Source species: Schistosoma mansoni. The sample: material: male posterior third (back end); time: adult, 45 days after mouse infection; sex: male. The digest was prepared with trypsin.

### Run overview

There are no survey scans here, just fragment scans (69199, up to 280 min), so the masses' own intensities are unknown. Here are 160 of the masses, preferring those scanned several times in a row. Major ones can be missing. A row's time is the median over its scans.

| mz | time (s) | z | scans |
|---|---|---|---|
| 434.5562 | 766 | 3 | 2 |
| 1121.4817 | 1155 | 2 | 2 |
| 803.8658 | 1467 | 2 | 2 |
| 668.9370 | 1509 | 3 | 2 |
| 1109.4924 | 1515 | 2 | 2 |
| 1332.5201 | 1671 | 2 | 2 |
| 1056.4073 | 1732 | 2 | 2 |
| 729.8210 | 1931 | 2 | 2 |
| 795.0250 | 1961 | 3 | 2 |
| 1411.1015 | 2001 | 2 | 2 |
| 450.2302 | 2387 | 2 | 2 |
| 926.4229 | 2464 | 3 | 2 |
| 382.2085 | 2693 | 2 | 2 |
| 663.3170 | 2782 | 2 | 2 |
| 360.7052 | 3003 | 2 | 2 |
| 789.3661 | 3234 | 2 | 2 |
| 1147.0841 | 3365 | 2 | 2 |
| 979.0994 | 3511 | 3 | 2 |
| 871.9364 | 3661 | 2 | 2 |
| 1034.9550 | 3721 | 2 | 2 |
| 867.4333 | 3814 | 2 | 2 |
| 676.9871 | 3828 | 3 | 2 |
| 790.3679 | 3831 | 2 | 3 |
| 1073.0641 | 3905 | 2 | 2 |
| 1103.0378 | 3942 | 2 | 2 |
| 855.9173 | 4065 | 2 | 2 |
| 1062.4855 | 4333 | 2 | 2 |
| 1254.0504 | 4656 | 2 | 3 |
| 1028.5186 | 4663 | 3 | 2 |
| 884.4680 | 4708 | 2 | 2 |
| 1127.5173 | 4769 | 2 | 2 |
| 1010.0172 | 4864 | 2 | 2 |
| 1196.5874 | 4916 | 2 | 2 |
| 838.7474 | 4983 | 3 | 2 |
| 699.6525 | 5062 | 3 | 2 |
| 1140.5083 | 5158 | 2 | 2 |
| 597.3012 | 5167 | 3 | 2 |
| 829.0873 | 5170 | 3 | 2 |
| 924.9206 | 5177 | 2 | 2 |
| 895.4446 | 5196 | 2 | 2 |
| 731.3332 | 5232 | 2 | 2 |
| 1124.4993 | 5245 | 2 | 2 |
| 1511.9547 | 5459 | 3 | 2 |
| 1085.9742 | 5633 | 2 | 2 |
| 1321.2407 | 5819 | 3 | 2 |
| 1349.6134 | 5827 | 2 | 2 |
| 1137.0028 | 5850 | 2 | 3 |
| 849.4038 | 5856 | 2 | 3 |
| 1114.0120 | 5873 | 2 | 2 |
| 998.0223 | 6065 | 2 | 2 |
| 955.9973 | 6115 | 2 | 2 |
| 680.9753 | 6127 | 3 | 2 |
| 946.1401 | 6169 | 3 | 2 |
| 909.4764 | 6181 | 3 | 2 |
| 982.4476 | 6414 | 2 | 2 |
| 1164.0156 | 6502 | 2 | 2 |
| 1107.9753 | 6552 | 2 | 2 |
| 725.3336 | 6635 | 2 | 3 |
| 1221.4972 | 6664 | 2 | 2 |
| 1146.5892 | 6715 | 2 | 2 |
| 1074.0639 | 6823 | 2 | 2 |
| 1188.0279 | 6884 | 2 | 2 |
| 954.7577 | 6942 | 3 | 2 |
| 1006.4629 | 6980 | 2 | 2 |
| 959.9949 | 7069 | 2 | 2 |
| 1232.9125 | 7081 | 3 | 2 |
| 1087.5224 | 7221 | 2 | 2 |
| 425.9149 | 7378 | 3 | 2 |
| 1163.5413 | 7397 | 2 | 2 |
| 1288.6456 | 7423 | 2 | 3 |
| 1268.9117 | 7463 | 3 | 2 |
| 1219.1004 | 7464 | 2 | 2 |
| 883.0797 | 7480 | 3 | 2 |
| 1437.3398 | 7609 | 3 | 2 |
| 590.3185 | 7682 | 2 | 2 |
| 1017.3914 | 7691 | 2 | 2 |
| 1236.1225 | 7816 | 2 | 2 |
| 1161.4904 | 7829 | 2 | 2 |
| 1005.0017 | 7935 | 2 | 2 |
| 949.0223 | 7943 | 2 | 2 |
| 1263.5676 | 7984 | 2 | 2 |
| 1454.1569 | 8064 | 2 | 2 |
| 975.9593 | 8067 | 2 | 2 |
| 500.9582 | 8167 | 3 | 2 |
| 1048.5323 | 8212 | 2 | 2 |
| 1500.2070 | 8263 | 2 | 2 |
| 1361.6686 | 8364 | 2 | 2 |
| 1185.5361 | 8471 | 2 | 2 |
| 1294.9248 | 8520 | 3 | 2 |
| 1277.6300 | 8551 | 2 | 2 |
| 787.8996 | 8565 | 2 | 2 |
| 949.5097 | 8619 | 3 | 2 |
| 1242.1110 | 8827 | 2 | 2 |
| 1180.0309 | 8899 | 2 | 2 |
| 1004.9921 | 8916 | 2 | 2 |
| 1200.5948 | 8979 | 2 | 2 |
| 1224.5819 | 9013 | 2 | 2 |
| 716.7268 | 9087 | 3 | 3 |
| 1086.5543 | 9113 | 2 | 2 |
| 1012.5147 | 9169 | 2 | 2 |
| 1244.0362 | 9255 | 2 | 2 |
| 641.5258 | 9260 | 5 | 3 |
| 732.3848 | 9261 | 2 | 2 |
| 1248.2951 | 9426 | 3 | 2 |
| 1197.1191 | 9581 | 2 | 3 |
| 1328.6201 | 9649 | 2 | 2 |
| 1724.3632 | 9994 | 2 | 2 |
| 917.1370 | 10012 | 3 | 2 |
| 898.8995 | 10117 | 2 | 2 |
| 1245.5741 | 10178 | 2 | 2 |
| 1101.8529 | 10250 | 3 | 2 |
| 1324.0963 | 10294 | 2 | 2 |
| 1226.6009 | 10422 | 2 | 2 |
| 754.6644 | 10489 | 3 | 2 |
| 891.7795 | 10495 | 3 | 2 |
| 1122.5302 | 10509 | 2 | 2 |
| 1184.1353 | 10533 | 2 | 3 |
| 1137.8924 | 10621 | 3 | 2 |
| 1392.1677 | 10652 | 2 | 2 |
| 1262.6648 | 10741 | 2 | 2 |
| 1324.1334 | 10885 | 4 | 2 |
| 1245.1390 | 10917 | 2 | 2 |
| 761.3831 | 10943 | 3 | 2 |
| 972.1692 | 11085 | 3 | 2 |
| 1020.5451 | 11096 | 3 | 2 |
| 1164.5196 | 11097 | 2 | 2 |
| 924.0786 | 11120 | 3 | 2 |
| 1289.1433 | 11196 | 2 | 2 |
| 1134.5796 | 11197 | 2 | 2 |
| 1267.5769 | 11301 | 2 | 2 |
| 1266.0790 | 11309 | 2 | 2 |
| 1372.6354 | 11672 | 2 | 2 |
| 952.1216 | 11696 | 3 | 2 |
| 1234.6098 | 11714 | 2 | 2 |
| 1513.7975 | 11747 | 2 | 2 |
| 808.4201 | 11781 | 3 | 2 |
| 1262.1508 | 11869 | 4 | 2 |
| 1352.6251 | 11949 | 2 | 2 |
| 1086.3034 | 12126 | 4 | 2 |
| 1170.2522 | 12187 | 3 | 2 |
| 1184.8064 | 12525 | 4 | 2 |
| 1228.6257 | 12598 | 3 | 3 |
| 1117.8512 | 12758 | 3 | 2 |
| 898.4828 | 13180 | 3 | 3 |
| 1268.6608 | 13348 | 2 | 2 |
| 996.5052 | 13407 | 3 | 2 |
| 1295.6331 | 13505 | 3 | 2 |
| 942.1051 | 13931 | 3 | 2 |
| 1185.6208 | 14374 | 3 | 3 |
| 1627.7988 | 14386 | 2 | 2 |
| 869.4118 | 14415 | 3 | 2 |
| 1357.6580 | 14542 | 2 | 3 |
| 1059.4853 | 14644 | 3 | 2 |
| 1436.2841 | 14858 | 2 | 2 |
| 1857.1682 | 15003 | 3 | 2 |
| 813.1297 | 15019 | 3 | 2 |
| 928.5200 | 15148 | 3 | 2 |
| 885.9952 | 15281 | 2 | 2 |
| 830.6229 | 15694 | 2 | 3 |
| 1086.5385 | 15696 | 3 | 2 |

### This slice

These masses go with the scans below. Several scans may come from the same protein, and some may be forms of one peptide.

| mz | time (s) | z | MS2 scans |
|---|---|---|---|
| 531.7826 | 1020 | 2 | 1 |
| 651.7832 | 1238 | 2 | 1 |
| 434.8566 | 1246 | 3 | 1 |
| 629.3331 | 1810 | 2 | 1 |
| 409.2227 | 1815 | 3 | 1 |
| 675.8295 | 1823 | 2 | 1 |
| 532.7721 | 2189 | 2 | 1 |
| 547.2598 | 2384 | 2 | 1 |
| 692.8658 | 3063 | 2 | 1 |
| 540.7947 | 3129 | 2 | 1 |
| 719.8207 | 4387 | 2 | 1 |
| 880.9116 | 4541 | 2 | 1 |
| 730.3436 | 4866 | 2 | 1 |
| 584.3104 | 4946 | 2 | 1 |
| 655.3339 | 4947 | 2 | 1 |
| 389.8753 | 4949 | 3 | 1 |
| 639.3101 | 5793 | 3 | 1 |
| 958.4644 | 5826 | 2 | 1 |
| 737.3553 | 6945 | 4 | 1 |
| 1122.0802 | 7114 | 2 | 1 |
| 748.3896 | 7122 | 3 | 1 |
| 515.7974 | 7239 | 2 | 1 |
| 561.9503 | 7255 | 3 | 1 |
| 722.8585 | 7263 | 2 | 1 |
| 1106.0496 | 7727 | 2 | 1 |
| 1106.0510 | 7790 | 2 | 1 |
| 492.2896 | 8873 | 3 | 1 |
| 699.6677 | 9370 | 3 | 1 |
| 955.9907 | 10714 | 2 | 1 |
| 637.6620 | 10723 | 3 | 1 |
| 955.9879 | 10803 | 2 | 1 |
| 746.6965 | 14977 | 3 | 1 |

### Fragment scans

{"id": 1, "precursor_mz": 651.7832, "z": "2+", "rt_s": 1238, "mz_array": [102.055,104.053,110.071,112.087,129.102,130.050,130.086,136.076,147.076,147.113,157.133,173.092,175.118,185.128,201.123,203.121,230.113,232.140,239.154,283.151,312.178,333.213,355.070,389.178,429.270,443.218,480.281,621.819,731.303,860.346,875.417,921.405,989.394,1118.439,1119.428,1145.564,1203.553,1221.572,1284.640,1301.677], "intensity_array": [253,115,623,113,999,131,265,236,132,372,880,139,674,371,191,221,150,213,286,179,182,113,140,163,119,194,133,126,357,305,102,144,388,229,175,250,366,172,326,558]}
Interpreted peaks: {"a2": 157.133, "y1": 175.118, "H immonium": 110.071, "y7": 989.394, "b2": 185.128, "y5": 731.303, "b7": 860.346, "E immonium": 102.055, "y8": 1118.439, "b4": 443.218, "y2": 312.178, "M immonium": 104.053, "R-NH3 immonium": 112.087}
Candidate sequences:
1. ALEEEC[+57.0215]QMHR (high, 99%)
From: Spectrin beta chain (A0A3Q0KNV9)

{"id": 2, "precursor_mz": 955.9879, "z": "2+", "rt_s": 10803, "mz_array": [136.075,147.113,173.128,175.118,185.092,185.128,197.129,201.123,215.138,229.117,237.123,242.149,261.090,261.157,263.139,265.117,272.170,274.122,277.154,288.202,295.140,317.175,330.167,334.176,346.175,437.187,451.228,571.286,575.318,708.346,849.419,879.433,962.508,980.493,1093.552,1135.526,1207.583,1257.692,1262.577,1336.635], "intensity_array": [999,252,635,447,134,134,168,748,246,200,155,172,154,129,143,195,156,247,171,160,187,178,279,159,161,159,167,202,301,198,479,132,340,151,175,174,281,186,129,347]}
Interpreted peaks: {"Y immonium": 136.075, "b2": 201.123, "a2": 173.128, "y1": 147.113, "y4": 571.286, "y5": 708.346, "y8": 1135.526, "y2": 261.157}
Candidate sequences:
1. SIITYVVTYYHYFNK (fairly high, 90%)
From: Spectrin beta chain (A0A3Q0KNV9)
Probable co-eluting peptide: TVEMLQNMITSGMNIAR/2 at m/z 954.97, with y1 175.118, b3 330.167, y8 849.419, y9 962.508, y10 1093.552

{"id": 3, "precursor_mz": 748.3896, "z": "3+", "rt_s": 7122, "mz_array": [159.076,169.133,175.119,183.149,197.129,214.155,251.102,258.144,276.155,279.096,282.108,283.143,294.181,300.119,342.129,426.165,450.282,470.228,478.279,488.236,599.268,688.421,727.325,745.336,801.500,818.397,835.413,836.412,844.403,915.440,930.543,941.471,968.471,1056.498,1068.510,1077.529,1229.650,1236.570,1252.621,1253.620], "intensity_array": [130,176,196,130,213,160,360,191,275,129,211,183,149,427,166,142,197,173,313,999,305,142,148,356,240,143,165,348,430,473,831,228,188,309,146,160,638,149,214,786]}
Interpreted peaks: {"y4": 488.236, "b8": 930.543, "b11": 1229.650, "y8": 915.440, "y7": 844.403, "internal PSD": 300.119, "y6": 745.336, "b4": 478.279, "y5-NH3": 599.268, "y2": 276.155, "b7": 801.500, "internal PSD-H2O": 282.108, "a4": 450.282, "y2-H2O": 258.144, "y4-H2O": 470.228, "internal PDE": 342.129, "y6-H2O": 727.325, "b6": 688.421}
Candidate sequences:
1. LNLHPLLEPSDVAVEQPDEK (high, 99%)
From: Spectrin beta chain (A0A3Q0KNV9)

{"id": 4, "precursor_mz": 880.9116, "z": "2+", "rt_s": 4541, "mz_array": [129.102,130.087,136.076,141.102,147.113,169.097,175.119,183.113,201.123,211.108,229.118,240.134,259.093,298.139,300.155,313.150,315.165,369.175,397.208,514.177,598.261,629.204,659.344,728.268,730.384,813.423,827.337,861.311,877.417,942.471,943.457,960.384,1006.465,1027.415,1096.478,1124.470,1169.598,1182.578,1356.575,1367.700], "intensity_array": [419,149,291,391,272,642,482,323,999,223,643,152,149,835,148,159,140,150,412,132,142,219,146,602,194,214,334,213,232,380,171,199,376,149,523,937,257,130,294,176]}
Interpreted peaks: {"y1": 175.119, "y8": 1006.465, "y7": 877.417, "y7-CH4SO": 813.423, "y6": 730.384, "b2": 259.093, "y5": 659.344}
Candidate sequences:
1. EEAPTNLEM[+15.9949]AQENLR (fairly high, 90%)
From: Spectrin beta chain (A0A3Q0KNV9)

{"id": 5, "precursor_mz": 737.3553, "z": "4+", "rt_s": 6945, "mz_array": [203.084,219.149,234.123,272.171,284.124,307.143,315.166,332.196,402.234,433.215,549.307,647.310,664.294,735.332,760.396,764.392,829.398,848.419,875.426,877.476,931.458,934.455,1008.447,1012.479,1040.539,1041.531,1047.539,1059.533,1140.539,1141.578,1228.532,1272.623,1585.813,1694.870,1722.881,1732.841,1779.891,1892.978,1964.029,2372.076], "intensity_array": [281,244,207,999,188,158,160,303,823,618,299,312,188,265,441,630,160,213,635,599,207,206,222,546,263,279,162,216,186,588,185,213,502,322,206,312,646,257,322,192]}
Interpreted peaks: {"y8": 875.426, "y4": 433.215, "y9": 1012.479, "y7": 760.396, "y6": 647.310, "y16": 1732.841, "y21": 2372.076, "y11": 1140.539, "b3": 315.166}
Candidate sequences:
1. SLNFLC[+57.0215]DQHVHLENVGAHDIVDGNSR (fairly high, 90%)
From: Spectrin beta chain (A0A3Q0KNV9)

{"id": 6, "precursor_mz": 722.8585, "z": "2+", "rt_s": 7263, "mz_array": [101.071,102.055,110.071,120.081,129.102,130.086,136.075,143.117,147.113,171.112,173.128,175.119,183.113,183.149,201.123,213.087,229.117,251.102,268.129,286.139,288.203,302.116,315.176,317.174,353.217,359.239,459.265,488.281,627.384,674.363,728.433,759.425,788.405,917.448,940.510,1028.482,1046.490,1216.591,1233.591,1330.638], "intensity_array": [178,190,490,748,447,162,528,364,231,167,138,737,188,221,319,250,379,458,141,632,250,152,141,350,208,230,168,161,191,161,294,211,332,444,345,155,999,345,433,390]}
Interpreted peaks: {"y8": 1046.490, "y1": 175.119, "b3": 286.139, "y7": 917.448, "b2": 229.117, "internal GI-CO": 143.117, "y10": 1216.591, "y6": 788.405, "a2": 201.123, "y2": 288.203, "y3": 359.239, "E immonium": 102.055, "internal GI": 171.112, "y4": 488.281, "y5": 674.363, "y8-H2O": 1028.482, "b3-H2O": 268.129}
Candidate sequences:
1. LDGIEENWEALR (high, 99%)
From: Spectrin beta chain (A0A3Q0KNV9)

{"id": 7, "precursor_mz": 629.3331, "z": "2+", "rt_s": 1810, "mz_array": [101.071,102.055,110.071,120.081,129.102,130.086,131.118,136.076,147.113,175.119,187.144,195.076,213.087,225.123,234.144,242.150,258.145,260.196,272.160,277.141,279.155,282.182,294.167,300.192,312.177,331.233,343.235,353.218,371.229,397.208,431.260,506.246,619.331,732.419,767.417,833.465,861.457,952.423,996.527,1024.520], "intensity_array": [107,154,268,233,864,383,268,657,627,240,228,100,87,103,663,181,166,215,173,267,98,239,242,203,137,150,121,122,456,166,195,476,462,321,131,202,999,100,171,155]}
Interpreted peaks: {"b7": 861.457, "y1-H2O": 129.102, "y2": 234.144, "Y immonium": 136.076, "y1": 147.113, "b4": 506.246, "b5": 619.331, "y1-NH3": 130.086, "b6": 732.419, "H immonium": 110.071, "b2-NH3": 277.141, "b2": 294.167, "a7": 833.465, "a8": 996.527, "y3": 397.208, "b8": 1024.520, "E immonium": 102.055, "internal PD": 213.087}
Candidate sequences:
1. HRPDLIEYSK (high, 99%)
From: Spectrin beta chain (A0A3Q0KNV9)

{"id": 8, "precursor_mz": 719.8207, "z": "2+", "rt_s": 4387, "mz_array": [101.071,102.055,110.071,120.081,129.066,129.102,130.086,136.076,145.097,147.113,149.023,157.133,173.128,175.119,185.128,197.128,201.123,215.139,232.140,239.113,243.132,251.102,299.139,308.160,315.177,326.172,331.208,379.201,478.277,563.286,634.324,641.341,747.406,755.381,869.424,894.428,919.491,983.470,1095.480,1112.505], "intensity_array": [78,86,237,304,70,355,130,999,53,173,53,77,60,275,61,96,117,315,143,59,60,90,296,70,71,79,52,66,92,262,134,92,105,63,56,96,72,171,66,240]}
Interpreted peaks: {"Y immonium": 136.076, "F immonium": 120.081, "a2": 299.139, "y1": 175.119, "y9": 1112.505, "y8": 983.470, "y2": 232.140, "y4": 478.277, "y5": 641.341, "E immonium": 102.055, "y9-NH3": 1095.480, "y6": 755.381, "y7": 869.424, "y3": 331.208}
Candidate sequences:
1. YYENNNYFVGR (high, 99%)
From: NADH dehydrogenase [ubiquinone] 1 alpha subcomplex subunit 12 (G4LYT5)

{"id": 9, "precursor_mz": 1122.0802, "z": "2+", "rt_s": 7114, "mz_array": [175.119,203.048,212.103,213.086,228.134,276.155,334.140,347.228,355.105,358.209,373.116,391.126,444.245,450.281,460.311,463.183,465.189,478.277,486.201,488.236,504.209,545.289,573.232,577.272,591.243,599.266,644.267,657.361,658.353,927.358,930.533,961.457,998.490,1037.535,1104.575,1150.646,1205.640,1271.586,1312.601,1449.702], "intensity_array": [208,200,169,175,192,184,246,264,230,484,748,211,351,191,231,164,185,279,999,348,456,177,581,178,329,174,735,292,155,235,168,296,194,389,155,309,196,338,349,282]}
The same neutral mass as scan 3, in a different charge state and at about the same time. The peaks in common include that scan's b4, b8, y2 and y4.
Interpreted peaks: {"y4": 488.236, "b4": 478.277, "b2": 228.134, "a4": 450.281, "y2": 276.155, "y5-NH3": 599.266, "b8": 930.533}
Candidate sequences:
1. LNLHPLLEPSDVAVEQPDEK (fairly high, 90%)
From: Spectrin beta chain (A0A3Q0KNV9)

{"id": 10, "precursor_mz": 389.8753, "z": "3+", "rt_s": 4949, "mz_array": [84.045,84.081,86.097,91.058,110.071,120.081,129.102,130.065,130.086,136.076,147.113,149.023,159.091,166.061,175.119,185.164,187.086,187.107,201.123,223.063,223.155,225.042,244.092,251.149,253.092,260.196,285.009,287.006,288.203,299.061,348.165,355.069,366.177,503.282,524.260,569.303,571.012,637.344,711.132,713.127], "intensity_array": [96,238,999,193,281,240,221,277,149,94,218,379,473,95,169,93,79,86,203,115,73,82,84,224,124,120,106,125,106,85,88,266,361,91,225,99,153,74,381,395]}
Interpreted peaks: {"L/I immonium": 86.097, "W immonium": 159.091, "b3": 366.177, "H immonium": 110.071, "K-NH3 immonium": 84.081, "b2": 251.149, "y1-H2O": 129.102, "y1": 147.113, "y1-NH3": 130.086, "y2": 260.196, "E-H2O immonium": 84.045, "y4": 503.282, "b3-H2O": 348.165, "a2": 223.155}
Candidate sequences:
1. IHDLWNELK (high, 99%)
From: Spectrin beta chain (A0A3Q0KNV9)

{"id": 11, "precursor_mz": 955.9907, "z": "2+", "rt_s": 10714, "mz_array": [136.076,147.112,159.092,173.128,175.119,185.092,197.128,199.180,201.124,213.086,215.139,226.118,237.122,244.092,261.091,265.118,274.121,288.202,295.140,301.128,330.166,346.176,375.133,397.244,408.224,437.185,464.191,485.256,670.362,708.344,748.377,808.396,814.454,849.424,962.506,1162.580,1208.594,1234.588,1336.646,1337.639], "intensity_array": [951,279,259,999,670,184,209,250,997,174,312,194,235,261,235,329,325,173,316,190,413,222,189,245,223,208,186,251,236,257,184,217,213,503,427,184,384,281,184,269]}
The same precursor as scan 2. Recurring here: that scan's b2, y1 and y5.
Interpreted peaks: {"a2": 173.128, "b2": 201.124, "Y immonium": 136.076, "y9": 1234.588, "y1": 147.112, "y5": 708.344, "b4-H2O": 397.244, "y3": 408.224, "internal YYH": 464.191}
Candidate sequences:
1. SIITYVVTYYHYFNK (fairly high, 90%)
From: Spectrin beta chain (A0A3Q0KNV9)

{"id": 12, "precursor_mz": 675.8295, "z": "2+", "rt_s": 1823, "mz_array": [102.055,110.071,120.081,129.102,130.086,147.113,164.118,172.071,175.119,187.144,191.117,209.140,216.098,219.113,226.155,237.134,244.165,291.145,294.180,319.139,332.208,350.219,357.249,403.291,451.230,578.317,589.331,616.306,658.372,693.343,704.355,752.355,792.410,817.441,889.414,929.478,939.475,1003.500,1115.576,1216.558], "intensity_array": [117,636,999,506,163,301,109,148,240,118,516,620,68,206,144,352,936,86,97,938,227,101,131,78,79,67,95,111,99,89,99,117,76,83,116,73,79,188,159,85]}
Interpreted peaks: {"F immonium": 120.081, "a2": 191.117, "y1-H2O": 129.102, "y1": 147.113, "b2": 219.113, "y9": 1003.500, "y1-NH3": 130.086, "E immonium": 102.055, "y6": 704.355, "y5": 589.331, "y7": 817.441}
Candidate sequences:
1. AFEGELDANKEK (high, 99%)
From: Spectrin beta chain (A0A3Q0KNV9)
Probable co-eluting peptide: HVLLHTNNEFK/2 at m/z 676.36, with b2 237.134, y2 294.180, b3 350.219, y6 752.355, y7 889.414, y9 1115.576

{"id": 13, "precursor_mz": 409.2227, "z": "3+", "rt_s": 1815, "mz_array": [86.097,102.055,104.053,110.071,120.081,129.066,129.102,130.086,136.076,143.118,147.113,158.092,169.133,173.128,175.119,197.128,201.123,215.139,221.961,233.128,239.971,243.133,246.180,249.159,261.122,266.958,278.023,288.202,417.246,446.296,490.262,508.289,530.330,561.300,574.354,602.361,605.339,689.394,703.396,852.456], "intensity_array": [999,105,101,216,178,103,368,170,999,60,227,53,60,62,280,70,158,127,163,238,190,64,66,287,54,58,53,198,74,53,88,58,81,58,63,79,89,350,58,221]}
Interpreted peaks: {"L/I immonium": 86.097, "Y immonium": 136.076, "y1-H2O": 129.102, "y6": 689.394, "a2": 249.159, "internal PY-CO": 233.128, "y1": 147.113, "y7": 852.456, "y1-NH3": 130.086, "y5": 602.361, "internal PY": 261.122}
Candidate sequences:
1. YIPYSTTRPK (fairly high, 90%)
From: NADH dehydrogenase [ubiquinone] 1 alpha subcomplex subunit 12 (G4LYT5)

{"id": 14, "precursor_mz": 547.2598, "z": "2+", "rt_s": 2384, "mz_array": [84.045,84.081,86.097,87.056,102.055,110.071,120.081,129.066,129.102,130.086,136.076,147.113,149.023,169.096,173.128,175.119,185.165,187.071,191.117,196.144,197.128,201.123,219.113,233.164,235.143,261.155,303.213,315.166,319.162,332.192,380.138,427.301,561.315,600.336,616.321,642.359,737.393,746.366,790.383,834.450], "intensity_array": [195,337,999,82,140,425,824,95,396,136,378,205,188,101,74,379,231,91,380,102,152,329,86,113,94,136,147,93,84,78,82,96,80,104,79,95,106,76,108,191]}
Compared with scan 12, this peptide measures about 257.14 Da lighter. Recurring here: that scan's b2 and y1. Moved by the same mass: scan 12's y5 to 332.192 (y3 here), y9 to 746.366 (y7 here).
Interpreted peaks: {"L/I immonium": 86.097, "F immonium": 120.081, "y1-H2O": 129.102, "a2": 191.117, "K-NH3 immonium": 84.081, "y1": 147.113, "E-H2O immonium": 84.045, "E immonium": 102.055, "y1-NH3": 130.086, "y2": 261.155, "y3-NH3": 315.166, "b2": 219.113, "N immonium": 87.056, "y3": 332.192, "y7": 746.366}
Candidate sequences:
1. AFEGELDANK (high, 99%)
From: Spectrin beta chain (A0A3Q0KNV9)

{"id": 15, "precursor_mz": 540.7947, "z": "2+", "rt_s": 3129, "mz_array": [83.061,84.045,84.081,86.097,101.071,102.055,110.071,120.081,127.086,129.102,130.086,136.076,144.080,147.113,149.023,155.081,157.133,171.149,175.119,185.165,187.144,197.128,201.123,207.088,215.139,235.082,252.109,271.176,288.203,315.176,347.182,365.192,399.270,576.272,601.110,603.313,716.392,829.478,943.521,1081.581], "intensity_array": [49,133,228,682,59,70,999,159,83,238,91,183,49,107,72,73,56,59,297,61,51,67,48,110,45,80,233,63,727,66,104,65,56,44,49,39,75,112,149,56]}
Interpreted peaks: {"H immonium": 110.071, "y2": 288.203, "L/I immonium": 86.097, "y1": 175.119, "b2": 252.109, "y8": 943.521, "E-H2O immonium": 84.045, "y7": 829.478, "b3-H2O": 347.182, "b2-NH3": 235.082, "y6": 716.392, "E immonium": 102.055, "b3": 365.192, "y2-NH3": 271.176, "y5": 603.313}
Candidate sequences:
1. HNLLEADIR (high, 99%)
From: Spectrin beta chain (A0A3Q0KNV9)

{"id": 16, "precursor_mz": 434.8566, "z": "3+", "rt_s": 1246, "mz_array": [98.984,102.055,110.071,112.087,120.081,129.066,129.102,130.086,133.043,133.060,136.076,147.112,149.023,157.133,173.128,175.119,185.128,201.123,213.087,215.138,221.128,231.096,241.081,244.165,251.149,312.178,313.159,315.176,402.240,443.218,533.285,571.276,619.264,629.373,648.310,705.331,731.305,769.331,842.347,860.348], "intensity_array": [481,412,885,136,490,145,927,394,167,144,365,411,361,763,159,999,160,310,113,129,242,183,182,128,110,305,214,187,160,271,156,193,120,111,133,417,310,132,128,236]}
Same neutral mass as scan 1, at another charge and at about the same time. The peaks in common include scan 1's b2, b4, b7, y1, y2 and y5.
Interpreted peaks: {"y1": 175.119, "H immonium": 110.071, "a2": 157.133, "E immonium": 102.055, "y5": 731.305, "y2": 312.178, "b4": 443.218, "b7": 860.348, "y4": 571.276, "C(cam) immonium": 133.043, "b2": 185.128, "R-NH3 immonium": 112.087}
Candidate sequences:
1. ALEEEC[+57.0215]QMHR (high, 99%)
From: Spectrin beta chain (A0A3Q0KNV9)

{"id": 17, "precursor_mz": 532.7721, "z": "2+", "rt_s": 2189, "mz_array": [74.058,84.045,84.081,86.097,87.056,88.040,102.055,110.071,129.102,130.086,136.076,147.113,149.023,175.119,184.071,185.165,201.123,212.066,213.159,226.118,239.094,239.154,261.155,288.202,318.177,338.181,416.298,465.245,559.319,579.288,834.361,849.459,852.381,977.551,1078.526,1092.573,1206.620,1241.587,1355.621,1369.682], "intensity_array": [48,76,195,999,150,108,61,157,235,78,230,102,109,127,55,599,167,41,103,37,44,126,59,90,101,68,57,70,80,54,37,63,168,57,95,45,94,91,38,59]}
Interpreted peaks: {"L/I immonium": 86.097, "a2": 185.165, "y1-H2O": 129.102, "K-NH3 immonium": 84.081, "y8": 852.381, "N immonium": 87.056, "D immonium": 88.040, "b2": 213.159, "y1": 147.113, "y3": 318.177, "y1-NH3": 130.086, "y4": 465.245, "y2": 261.155, "y5": 579.288}
Candidate sequences:
1. LVGTDNFGNK (high, 99%)
From: NADH dehydrogenase [ubiquinone] 1 alpha subcomplex subunit 12 (G4LYT5)

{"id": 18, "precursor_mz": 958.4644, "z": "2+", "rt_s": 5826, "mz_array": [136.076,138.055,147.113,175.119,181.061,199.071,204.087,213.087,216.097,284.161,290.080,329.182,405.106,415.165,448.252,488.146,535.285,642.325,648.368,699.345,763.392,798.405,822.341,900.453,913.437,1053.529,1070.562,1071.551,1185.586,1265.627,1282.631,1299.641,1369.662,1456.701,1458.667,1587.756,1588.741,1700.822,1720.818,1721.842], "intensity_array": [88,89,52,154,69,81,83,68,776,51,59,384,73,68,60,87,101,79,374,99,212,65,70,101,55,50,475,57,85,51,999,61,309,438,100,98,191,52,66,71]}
Interpreted peaks: {"y12": 1282.631, "b2": 216.097, "y10": 1070.562, "y14": 1456.701, "b3": 329.182, "y6": 648.368, "y13": 1369.662, "y7": 763.392, "y1": 175.119, "y8": 900.453, "y5": 535.285, "y15": 1587.756, "y11": 1185.586, "b2-NH3": 199.071, "internal PD": 213.087, "y4": 448.252, "y16": 1700.822, "y10-NH3": 1053.529}
Candidate sequences:
1. SQLMSSPDLGHDLSSVSR (high, 99%)
From: Spectrin beta chain (A0A3Q0KNV9)

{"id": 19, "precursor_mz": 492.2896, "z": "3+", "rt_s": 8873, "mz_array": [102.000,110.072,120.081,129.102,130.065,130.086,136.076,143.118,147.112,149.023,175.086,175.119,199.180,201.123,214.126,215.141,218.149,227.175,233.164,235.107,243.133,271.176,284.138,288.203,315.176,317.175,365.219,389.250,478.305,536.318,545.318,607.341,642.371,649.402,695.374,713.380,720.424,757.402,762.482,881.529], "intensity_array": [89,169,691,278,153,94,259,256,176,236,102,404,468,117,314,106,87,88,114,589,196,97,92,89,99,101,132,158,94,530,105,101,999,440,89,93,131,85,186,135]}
Interpreted peaks: {"b12-NH3(2+)": 642.371, "F immonium": 120.081, "y4": 536.318, "internal LL-CO": 199.180, "y5": 649.402, "y1": 175.119, "internal LE": 243.133, "y6": 762.482, "y3": 389.250, "internal TI": 215.141, "y2-NH3": 271.176, "b7": 713.380, "b7-H2O": 695.374, "y2": 288.203, "internal LL": 227.175}
Candidate sequences:
1. EKGGLEVLLFTIR (fairly high, 90%)
From: Spectrin beta chain (A0A3Q0KNV9)

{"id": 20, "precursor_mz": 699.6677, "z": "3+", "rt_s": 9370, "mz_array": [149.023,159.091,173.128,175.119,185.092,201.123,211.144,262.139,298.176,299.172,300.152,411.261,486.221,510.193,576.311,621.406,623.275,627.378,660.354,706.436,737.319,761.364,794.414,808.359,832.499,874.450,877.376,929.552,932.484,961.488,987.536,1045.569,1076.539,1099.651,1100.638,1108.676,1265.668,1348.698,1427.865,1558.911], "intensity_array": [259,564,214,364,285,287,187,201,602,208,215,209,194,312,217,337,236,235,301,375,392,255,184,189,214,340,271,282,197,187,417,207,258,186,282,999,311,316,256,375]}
Interpreted peaks: {"W immonium": 159.091, "b6": 737.319, "b4": 510.193, "y6": 660.354, "b8-H2O": 877.376, "b5": 623.275, "internal LAD": 300.152, "internal LNA": 299.172, "y2": 262.139, "internal QDEL": 486.221, "b7": 808.359}
Candidate sequences:
1. HQDELNASWNELADLVDK (fairly high, 90%)
From: Spectrin beta chain (A0A3Q0KNV9)

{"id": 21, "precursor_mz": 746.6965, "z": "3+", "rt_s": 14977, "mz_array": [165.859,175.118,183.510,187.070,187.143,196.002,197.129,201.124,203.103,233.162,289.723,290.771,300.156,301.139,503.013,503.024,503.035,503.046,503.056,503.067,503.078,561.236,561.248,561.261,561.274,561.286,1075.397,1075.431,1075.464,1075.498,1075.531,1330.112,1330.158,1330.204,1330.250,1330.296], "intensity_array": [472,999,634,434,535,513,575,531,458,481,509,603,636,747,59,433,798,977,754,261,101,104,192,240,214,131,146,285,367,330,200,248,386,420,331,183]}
Interpreted peaks: none
Candidate sequences: not identified

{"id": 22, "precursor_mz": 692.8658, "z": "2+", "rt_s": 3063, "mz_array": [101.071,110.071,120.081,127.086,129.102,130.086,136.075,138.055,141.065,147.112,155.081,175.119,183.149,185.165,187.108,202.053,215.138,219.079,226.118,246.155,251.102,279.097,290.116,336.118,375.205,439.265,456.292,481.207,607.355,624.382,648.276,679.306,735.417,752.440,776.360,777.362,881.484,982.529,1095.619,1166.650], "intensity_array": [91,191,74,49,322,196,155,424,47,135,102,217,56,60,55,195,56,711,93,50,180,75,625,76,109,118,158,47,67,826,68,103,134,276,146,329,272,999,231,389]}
Interpreted peaks: {"y9": 982.529, "y6": 624.382, "b2": 219.079, "b3": 290.116, "y11": 1166.650, "y7": 752.440, "y8": 881.484, "y10": 1095.619, "y1": 175.119, "y4": 456.292, "y7-NH3": 735.417, "y4-NH3": 439.265, "b2-CH4SO": 155.081, "b3-CH4SO": 226.118, "Q immonium": 101.071, "y6-NH3": 607.355, "internal IT": 215.138, "y2": 246.155}
Candidate sequences:
1. AM[+15.9949]AITEQPAPIAR (high, 99%)
From: Spectrin beta chain (A0A3Q0KNV9)

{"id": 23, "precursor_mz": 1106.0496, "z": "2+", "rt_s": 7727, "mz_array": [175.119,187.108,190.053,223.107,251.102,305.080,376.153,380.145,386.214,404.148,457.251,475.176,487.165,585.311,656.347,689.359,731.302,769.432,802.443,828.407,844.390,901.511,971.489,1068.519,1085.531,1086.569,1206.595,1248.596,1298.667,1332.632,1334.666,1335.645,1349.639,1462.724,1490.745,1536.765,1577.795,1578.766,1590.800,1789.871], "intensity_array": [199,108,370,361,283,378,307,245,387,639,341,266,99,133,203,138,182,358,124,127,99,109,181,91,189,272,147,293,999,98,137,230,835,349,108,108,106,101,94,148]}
Interpreted peaks: {"y1": 175.119, "y10": 1206.595, "y11": 1334.666, "y7": 828.407, "y13": 1490.745, "y14": 1577.795}
Candidate sequences:
1. TFANSLSGVQHQLAGFNTYR (fairly high, 90%)
From: Spectrin beta chain (A0A3Q0KNV9)

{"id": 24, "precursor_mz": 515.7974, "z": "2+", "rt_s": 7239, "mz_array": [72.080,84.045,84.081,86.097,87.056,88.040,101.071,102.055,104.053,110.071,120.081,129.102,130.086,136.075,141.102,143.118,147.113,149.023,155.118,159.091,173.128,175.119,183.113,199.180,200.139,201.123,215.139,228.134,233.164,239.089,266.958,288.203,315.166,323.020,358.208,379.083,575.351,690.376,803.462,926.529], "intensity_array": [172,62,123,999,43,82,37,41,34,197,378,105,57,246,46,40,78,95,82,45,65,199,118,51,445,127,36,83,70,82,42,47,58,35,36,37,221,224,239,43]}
Interpreted peaks: {"L/I immonium": 86.097, "a2": 200.139, "y7": 803.462, "y6": 690.376, "y5": 575.351, "y1": 175.119, "internal SL": 201.123, "internal SL-H2O": 183.113, "b2": 228.134, "D immonium": 88.040, "internal SL-CO": 173.128, "y2": 288.203, "a1": 87.056, "y3-NH3": 358.208}
Candidate sequences:
1. NLLDSLSIR (medium, 80%)
2. NIIDSISIR (very low, 15%)
The sequence fits with Ile and with Leu.
From: Spectrin beta chain (A0A3Q0KNV9)

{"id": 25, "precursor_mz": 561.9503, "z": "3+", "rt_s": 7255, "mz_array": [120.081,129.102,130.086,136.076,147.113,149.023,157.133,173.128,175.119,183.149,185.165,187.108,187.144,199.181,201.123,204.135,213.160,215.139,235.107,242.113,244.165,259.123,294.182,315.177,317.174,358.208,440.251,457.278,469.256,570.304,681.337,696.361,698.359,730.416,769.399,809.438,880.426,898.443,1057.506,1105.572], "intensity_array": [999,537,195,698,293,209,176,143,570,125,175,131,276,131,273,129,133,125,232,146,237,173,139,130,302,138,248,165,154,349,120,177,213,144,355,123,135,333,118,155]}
Interpreted peaks: {"F immonium": 120.081, "y1": 175.119, "y6": 769.399, "y4": 570.304, "y7": 898.443, "y5": 698.359, "y3": 469.256, "b3-H2O": 242.113, "y7-H2O": 880.426, "y5-NH3": 681.337}
Candidate sequences:
1. TSALQEGVEAQTFFR (fairly high, 90%)
From: Spectrin beta chain (A0A3Q0KNV9)

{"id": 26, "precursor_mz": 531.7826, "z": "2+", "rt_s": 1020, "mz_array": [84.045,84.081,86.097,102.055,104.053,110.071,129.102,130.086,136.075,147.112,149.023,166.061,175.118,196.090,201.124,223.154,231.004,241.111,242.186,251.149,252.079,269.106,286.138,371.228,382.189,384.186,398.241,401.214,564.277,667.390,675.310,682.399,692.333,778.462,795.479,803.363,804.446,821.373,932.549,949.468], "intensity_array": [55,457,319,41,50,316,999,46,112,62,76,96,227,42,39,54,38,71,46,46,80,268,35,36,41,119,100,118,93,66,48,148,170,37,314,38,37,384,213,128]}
Interpreted peaks: {"K-NH3 immonium": 84.081, "y6": 821.373, "L/I immonium": 86.097, "y1": 175.118, "y5": 692.333, "y7": 949.468, "y3-NH3": 384.186, "y3": 401.214, "Y immonium": 136.075, "y4": 564.277, "E-H2O immonium": 84.045, "y5-NH3": 675.310, "b2": 242.186, "E immonium": 102.055, "y6-H2O": 803.363, "b3": 371.228}
Candidate sequences:
1. LKEQYPER (high, 99%)
From: Spectrin beta chain (A0A3Q0KNV9)

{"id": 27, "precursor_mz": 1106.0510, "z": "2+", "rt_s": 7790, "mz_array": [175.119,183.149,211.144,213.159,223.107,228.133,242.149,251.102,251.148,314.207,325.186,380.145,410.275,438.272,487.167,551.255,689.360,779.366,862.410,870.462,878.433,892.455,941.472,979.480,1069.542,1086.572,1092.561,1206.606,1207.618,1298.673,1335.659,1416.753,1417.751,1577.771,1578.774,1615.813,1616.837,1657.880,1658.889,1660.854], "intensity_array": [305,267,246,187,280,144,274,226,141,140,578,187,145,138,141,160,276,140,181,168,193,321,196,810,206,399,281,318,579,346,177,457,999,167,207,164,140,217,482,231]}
Same precursor as scan 23. Shared peaks include that scan's y1, y10 and y14.
Interpreted peaks: {"y10": 1206.606, "y1": 175.119, "y14 13C": 1578.774, "y9": 1069.542, "y8": 941.472, "b17-NH3(2+)": 878.433, "y14": 1577.771}
Candidate sequences:
1. TFANSLSGVQHQLAGFNTYR (fairly high, 90%)
From: Spectrin beta chain (A0A3Q0KNV9)

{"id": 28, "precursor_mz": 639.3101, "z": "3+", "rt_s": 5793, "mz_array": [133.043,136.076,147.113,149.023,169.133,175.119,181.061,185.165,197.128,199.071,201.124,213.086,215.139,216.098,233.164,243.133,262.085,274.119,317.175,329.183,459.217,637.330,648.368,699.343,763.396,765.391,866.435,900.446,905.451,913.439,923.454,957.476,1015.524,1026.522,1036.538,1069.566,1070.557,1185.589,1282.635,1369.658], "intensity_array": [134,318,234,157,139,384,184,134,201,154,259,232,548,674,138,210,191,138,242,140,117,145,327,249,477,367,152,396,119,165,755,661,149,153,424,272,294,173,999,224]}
Same neutral mass as scan 18, in a different charge state. The peaks in common include that scan's y1, y6, y7, y8, y10, y11, y12 and y13.
Interpreted peaks: {"y12": 1282.635, "b2": 216.098, "y9": 957.476, "y7": 763.396, "y8": 900.446, "y1": 175.119, "y6": 648.368, "y10": 1070.557, "internal LS": 201.124, "internal PD": 213.086, "y13": 1369.658, "y11": 1185.589, "b2-NH3": 199.071, "b3": 329.183}
Candidate sequences:
1. SQLMSSPDLGHDLSSVSR (high, 99%)
From: Spectrin beta chain (A0A3Q0KNV9)

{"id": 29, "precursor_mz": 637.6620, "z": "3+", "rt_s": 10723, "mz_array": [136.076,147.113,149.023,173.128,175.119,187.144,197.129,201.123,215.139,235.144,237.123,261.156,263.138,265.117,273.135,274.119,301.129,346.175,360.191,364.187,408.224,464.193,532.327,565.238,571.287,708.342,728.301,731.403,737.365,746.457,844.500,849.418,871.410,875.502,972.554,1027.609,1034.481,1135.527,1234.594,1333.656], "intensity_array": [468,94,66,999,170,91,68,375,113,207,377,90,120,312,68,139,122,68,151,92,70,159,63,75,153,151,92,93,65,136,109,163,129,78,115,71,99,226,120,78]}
The same neutral mass as scan 11, at another charge and at about the same time. Shared peaks include that scan's b2, y1, y3, y5 and y9.
Interpreted peaks: {"a2": 173.128, "Y immonium": 136.076, "internal TY-CO": 237.123, "b2": 201.123, "internal TY": 265.117, "y8": 1135.527, "internal YV-CO": 235.144, "internal YYH": 464.193, "y4": 571.287, "y5": 708.342, "y6": 871.410, "internal YH": 301.129, "internal YV": 263.138, "y9": 1234.594, "internal IT": 215.139, "y7": 1034.481, "y1": 147.113, "internal TYV": 364.187, "internal IT-CO": 187.144, "y2": 261.156, "y10": 1333.656, "internal TYYH": 565.238, "y3": 408.224, "internal TYV-H2O": 346.175, "internal YH-CO": 273.135, "internal IT-H2O": 197.129}
Candidate sequences:
1. SIITYVVTYYHYFNK (high, 99%)
From: Spectrin beta chain (A0A3Q0KNV9)

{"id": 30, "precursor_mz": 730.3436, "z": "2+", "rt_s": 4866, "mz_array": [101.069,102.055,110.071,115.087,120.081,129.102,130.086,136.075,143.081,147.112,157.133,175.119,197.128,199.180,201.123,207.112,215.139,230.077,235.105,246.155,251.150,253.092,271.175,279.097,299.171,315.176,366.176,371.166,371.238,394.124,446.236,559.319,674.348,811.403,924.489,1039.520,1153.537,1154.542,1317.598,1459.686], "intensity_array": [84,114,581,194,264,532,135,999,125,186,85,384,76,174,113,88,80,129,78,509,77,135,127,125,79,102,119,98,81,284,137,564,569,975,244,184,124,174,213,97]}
Interpreted peaks: {"Y immonium": 136.075, "y7": 811.403, "H immonium": 110.071, "y6": 674.348, "y5": 559.319, "y2": 246.155, "y1": 175.119, "internal YDD": 394.124, "y8": 924.489, "y11": 1317.598, "a2": 115.087, "y9": 1039.520, "y10": 1154.542, "y4": 446.236, "internal HD": 253.092, "b2": 143.081, "internal YD": 279.097, "internal DLH": 366.176, "E immonium": 102.055, "prec": 1459.686, "internal AY-CO": 207.112, "internal AY": 235.105, "internal LH": 251.150}
Candidate sequences:
1. AAYDDLHDLAEAR (high, 99%)
From: Spectrin beta chain (A0A3Q0KNV9)

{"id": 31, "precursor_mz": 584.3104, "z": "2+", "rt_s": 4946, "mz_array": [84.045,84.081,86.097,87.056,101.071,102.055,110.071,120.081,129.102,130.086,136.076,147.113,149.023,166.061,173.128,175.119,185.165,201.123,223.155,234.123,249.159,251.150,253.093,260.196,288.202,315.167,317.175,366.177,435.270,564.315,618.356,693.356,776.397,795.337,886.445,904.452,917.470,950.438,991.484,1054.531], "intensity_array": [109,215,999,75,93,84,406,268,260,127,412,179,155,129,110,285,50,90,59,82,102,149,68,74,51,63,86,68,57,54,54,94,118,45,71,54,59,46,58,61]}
The same neutral mass as scan 10, at another charge and at about the same time. Recurring here: scan 10's b2, b3, y1 and y2.
Interpreted peaks: {"L/I immonium": 86.097, "H immonium": 110.071, "y1-H2O": 129.102, "K-NH3 immonium": 84.081, "y1": 147.113, "b2": 251.150, "y1-NH3": 130.086, "E-H2O immonium": 84.045, "E immonium": 102.055, "N immonium": 87.056, "y2": 260.196, "b3": 366.177, "y8": 1054.531, "a2": 223.155, "y7": 917.470}
Candidate sequences:
1. IHDLWNELK (high, 99%)
From: Spectrin beta chain (A0A3Q0KNV9)

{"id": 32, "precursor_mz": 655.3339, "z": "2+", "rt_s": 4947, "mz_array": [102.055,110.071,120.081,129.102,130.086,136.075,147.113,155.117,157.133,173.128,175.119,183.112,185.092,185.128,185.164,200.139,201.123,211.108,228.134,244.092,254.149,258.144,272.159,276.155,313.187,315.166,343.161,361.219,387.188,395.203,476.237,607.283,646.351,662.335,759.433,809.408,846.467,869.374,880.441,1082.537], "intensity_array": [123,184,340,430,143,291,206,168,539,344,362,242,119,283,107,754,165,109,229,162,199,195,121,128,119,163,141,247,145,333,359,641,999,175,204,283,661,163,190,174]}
Interpreted peaks: {"a2": 200.139, "y1-H2O": 129.102, "y4": 476.237, "F immonium": 120.081, "y7": 809.408, "b2": 228.134, "y1": 147.113, "y2-H2O": 258.144, "y8": 880.441, "y6": 662.335, "y10": 1082.537, "y3-H2O": 387.188, "y1-NH3": 130.086, "y2": 276.155, "E immonium": 102.055, "b2-NH3": 211.108}
Candidate sequences:
1. NLTTAFSVAEEK (high, 99%)
From: Spectrin beta chain (A0A3Q0KNV9)
Probable co-eluting peptide: VGGEVFDPDGYR/2 at m/z 655.81, with y1 175.119, b4 343.161, y3 395.203, y5 607.283, y7 869.374

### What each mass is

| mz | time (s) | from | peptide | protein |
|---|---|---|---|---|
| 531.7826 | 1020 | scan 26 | LKEQYPER | Spectrin beta chain (A0A3Q0KNV9) |
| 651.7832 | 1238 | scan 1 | ALEEEC[+57.0215]QMHR | Spectrin beta chain (A0A3Q0KNV9) |
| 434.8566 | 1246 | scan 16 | ALEEEC[+57.0215]QMHR | Spectrin beta chain (A0A3Q0KNV9) |
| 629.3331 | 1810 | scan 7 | HRPDLIEYSK | Spectrin beta chain (A0A3Q0KNV9) |
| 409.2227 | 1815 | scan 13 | YIPYSTTRPK | NADH dehydrogenase [ubiquinone] 1 alpha subcomplex subunit 12 (G4LYT5) |
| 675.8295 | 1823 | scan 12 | AFEGELDANKEK | Spectrin beta chain (A0A3Q0KNV9) |
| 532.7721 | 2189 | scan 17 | LVGTDNFGNK | NADH dehydrogenase [ubiquinone] 1 alpha subcomplex subunit 12 (G4LYT5) |
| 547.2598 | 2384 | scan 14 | AFEGELDANK | Spectrin beta chain (A0A3Q0KNV9) |
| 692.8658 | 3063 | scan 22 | AM[+15.9949]AITEQPAPIAR | Spectrin beta chain (A0A3Q0KNV9) |
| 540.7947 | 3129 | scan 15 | HNLLEADIR | Spectrin beta chain (A0A3Q0KNV9) |
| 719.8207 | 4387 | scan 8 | YYENNNYFVGR | NADH dehydrogenase [ubiquinone] 1 alpha subcomplex subunit 12 (G4LYT5) |
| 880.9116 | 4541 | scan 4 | EEAPTNLEM[+15.9949]AQENLR | Spectrin beta chain (A0A3Q0KNV9) |
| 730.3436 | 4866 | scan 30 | AAYDDLHDLAEAR | Spectrin beta chain (A0A3Q0KNV9) |
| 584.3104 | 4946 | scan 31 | IHDLWNELK | Spectrin beta chain (A0A3Q0KNV9) |
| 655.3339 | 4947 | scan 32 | NLTTAFSVAEEK | Spectrin beta chain (A0A3Q0KNV9) |
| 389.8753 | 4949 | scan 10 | IHDLWNELK | Spectrin beta chain (A0A3Q0KNV9) |
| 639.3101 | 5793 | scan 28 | SQLMSSPDLGHDLSSVSR | Spectrin beta chain (A0A3Q0KNV9) |
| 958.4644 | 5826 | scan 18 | SQLMSSPDLGHDLSSVSR | Spectrin beta chain (A0A3Q0KNV9) |
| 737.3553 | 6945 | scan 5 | SLNFLC[+57.0215]DQHVHLENVGAHDIVDGNSR | Spectrin beta chain (A0A3Q0KNV9) |
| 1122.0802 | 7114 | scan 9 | LNLHPLLEPSDVAVEQPDEK | Spectrin beta chain (A0A3Q0KNV9) |
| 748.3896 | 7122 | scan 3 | LNLHPLLEPSDVAVEQPDEK | Spectrin beta chain (A0A3Q0KNV9) |
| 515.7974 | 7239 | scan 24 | NLLDSLSIR (I or L uncertain) | Spectrin beta chain (A0A3Q0KNV9) |
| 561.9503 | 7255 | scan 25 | TSALQEGVEAQTFFR | Spectrin beta chain (A0A3Q0KNV9) |
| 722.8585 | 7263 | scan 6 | LDGIEENWEALR | Spectrin beta chain (A0A3Q0KNV9) |
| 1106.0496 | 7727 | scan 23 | TFANSLSGVQHQLAGFNTYR | Spectrin beta chain (A0A3Q0KNV9) |
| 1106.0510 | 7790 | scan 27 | TFANSLSGVQHQLAGFNTYR | Spectrin beta chain (A0A3Q0KNV9) |
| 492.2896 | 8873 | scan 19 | EKGGLEVLLFTIR | Spectrin beta chain (A0A3Q0KNV9) |
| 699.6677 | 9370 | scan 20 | HQDELNASWNELADLVDK | Spectrin beta chain (A0A3Q0KNV9) |
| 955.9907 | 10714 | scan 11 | SIITYVVTYYHYFNK | Spectrin beta chain (A0A3Q0KNV9) |
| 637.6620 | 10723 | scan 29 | SIITYVVTYYHYFNK | Spectrin beta chain (A0A3Q0KNV9) |
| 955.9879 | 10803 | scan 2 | SIITYVVTYYHYFNK | Spectrin beta chain (A0A3Q0KNV9) |
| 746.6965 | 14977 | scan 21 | unassigned | - |

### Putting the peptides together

- Scans 1, 2, 3, 4, 5, 6, 7, 9, 10, 11, 12, 14, 15, 16, 18, 19, 20, 22, 23, 24, 25, 26, 27, 28, 29, 30, 31 and 32: 21 peptides of Spectrin beta chain (A0A3Q0KNV9). These scans cover residues 118-143, 214-223, 232-278, 328-347, 357-369, 511-519, 569-577, 622-634, 662-679, 686-695, 934-951, 1045-1053, 1149-1160, 1167-1181, 1200-1214, 1300-1312, 1323-1334 and 1455-1462 of its 2340 residues.
- Scans 8, 13 and 17: 3 peptides of NADH dehydrogenase [ubiquinone] 1 alpha subcomplex subunit 12 (G4LYT5). These scans cover residues 38-58 and 119-128 of its 136 residues.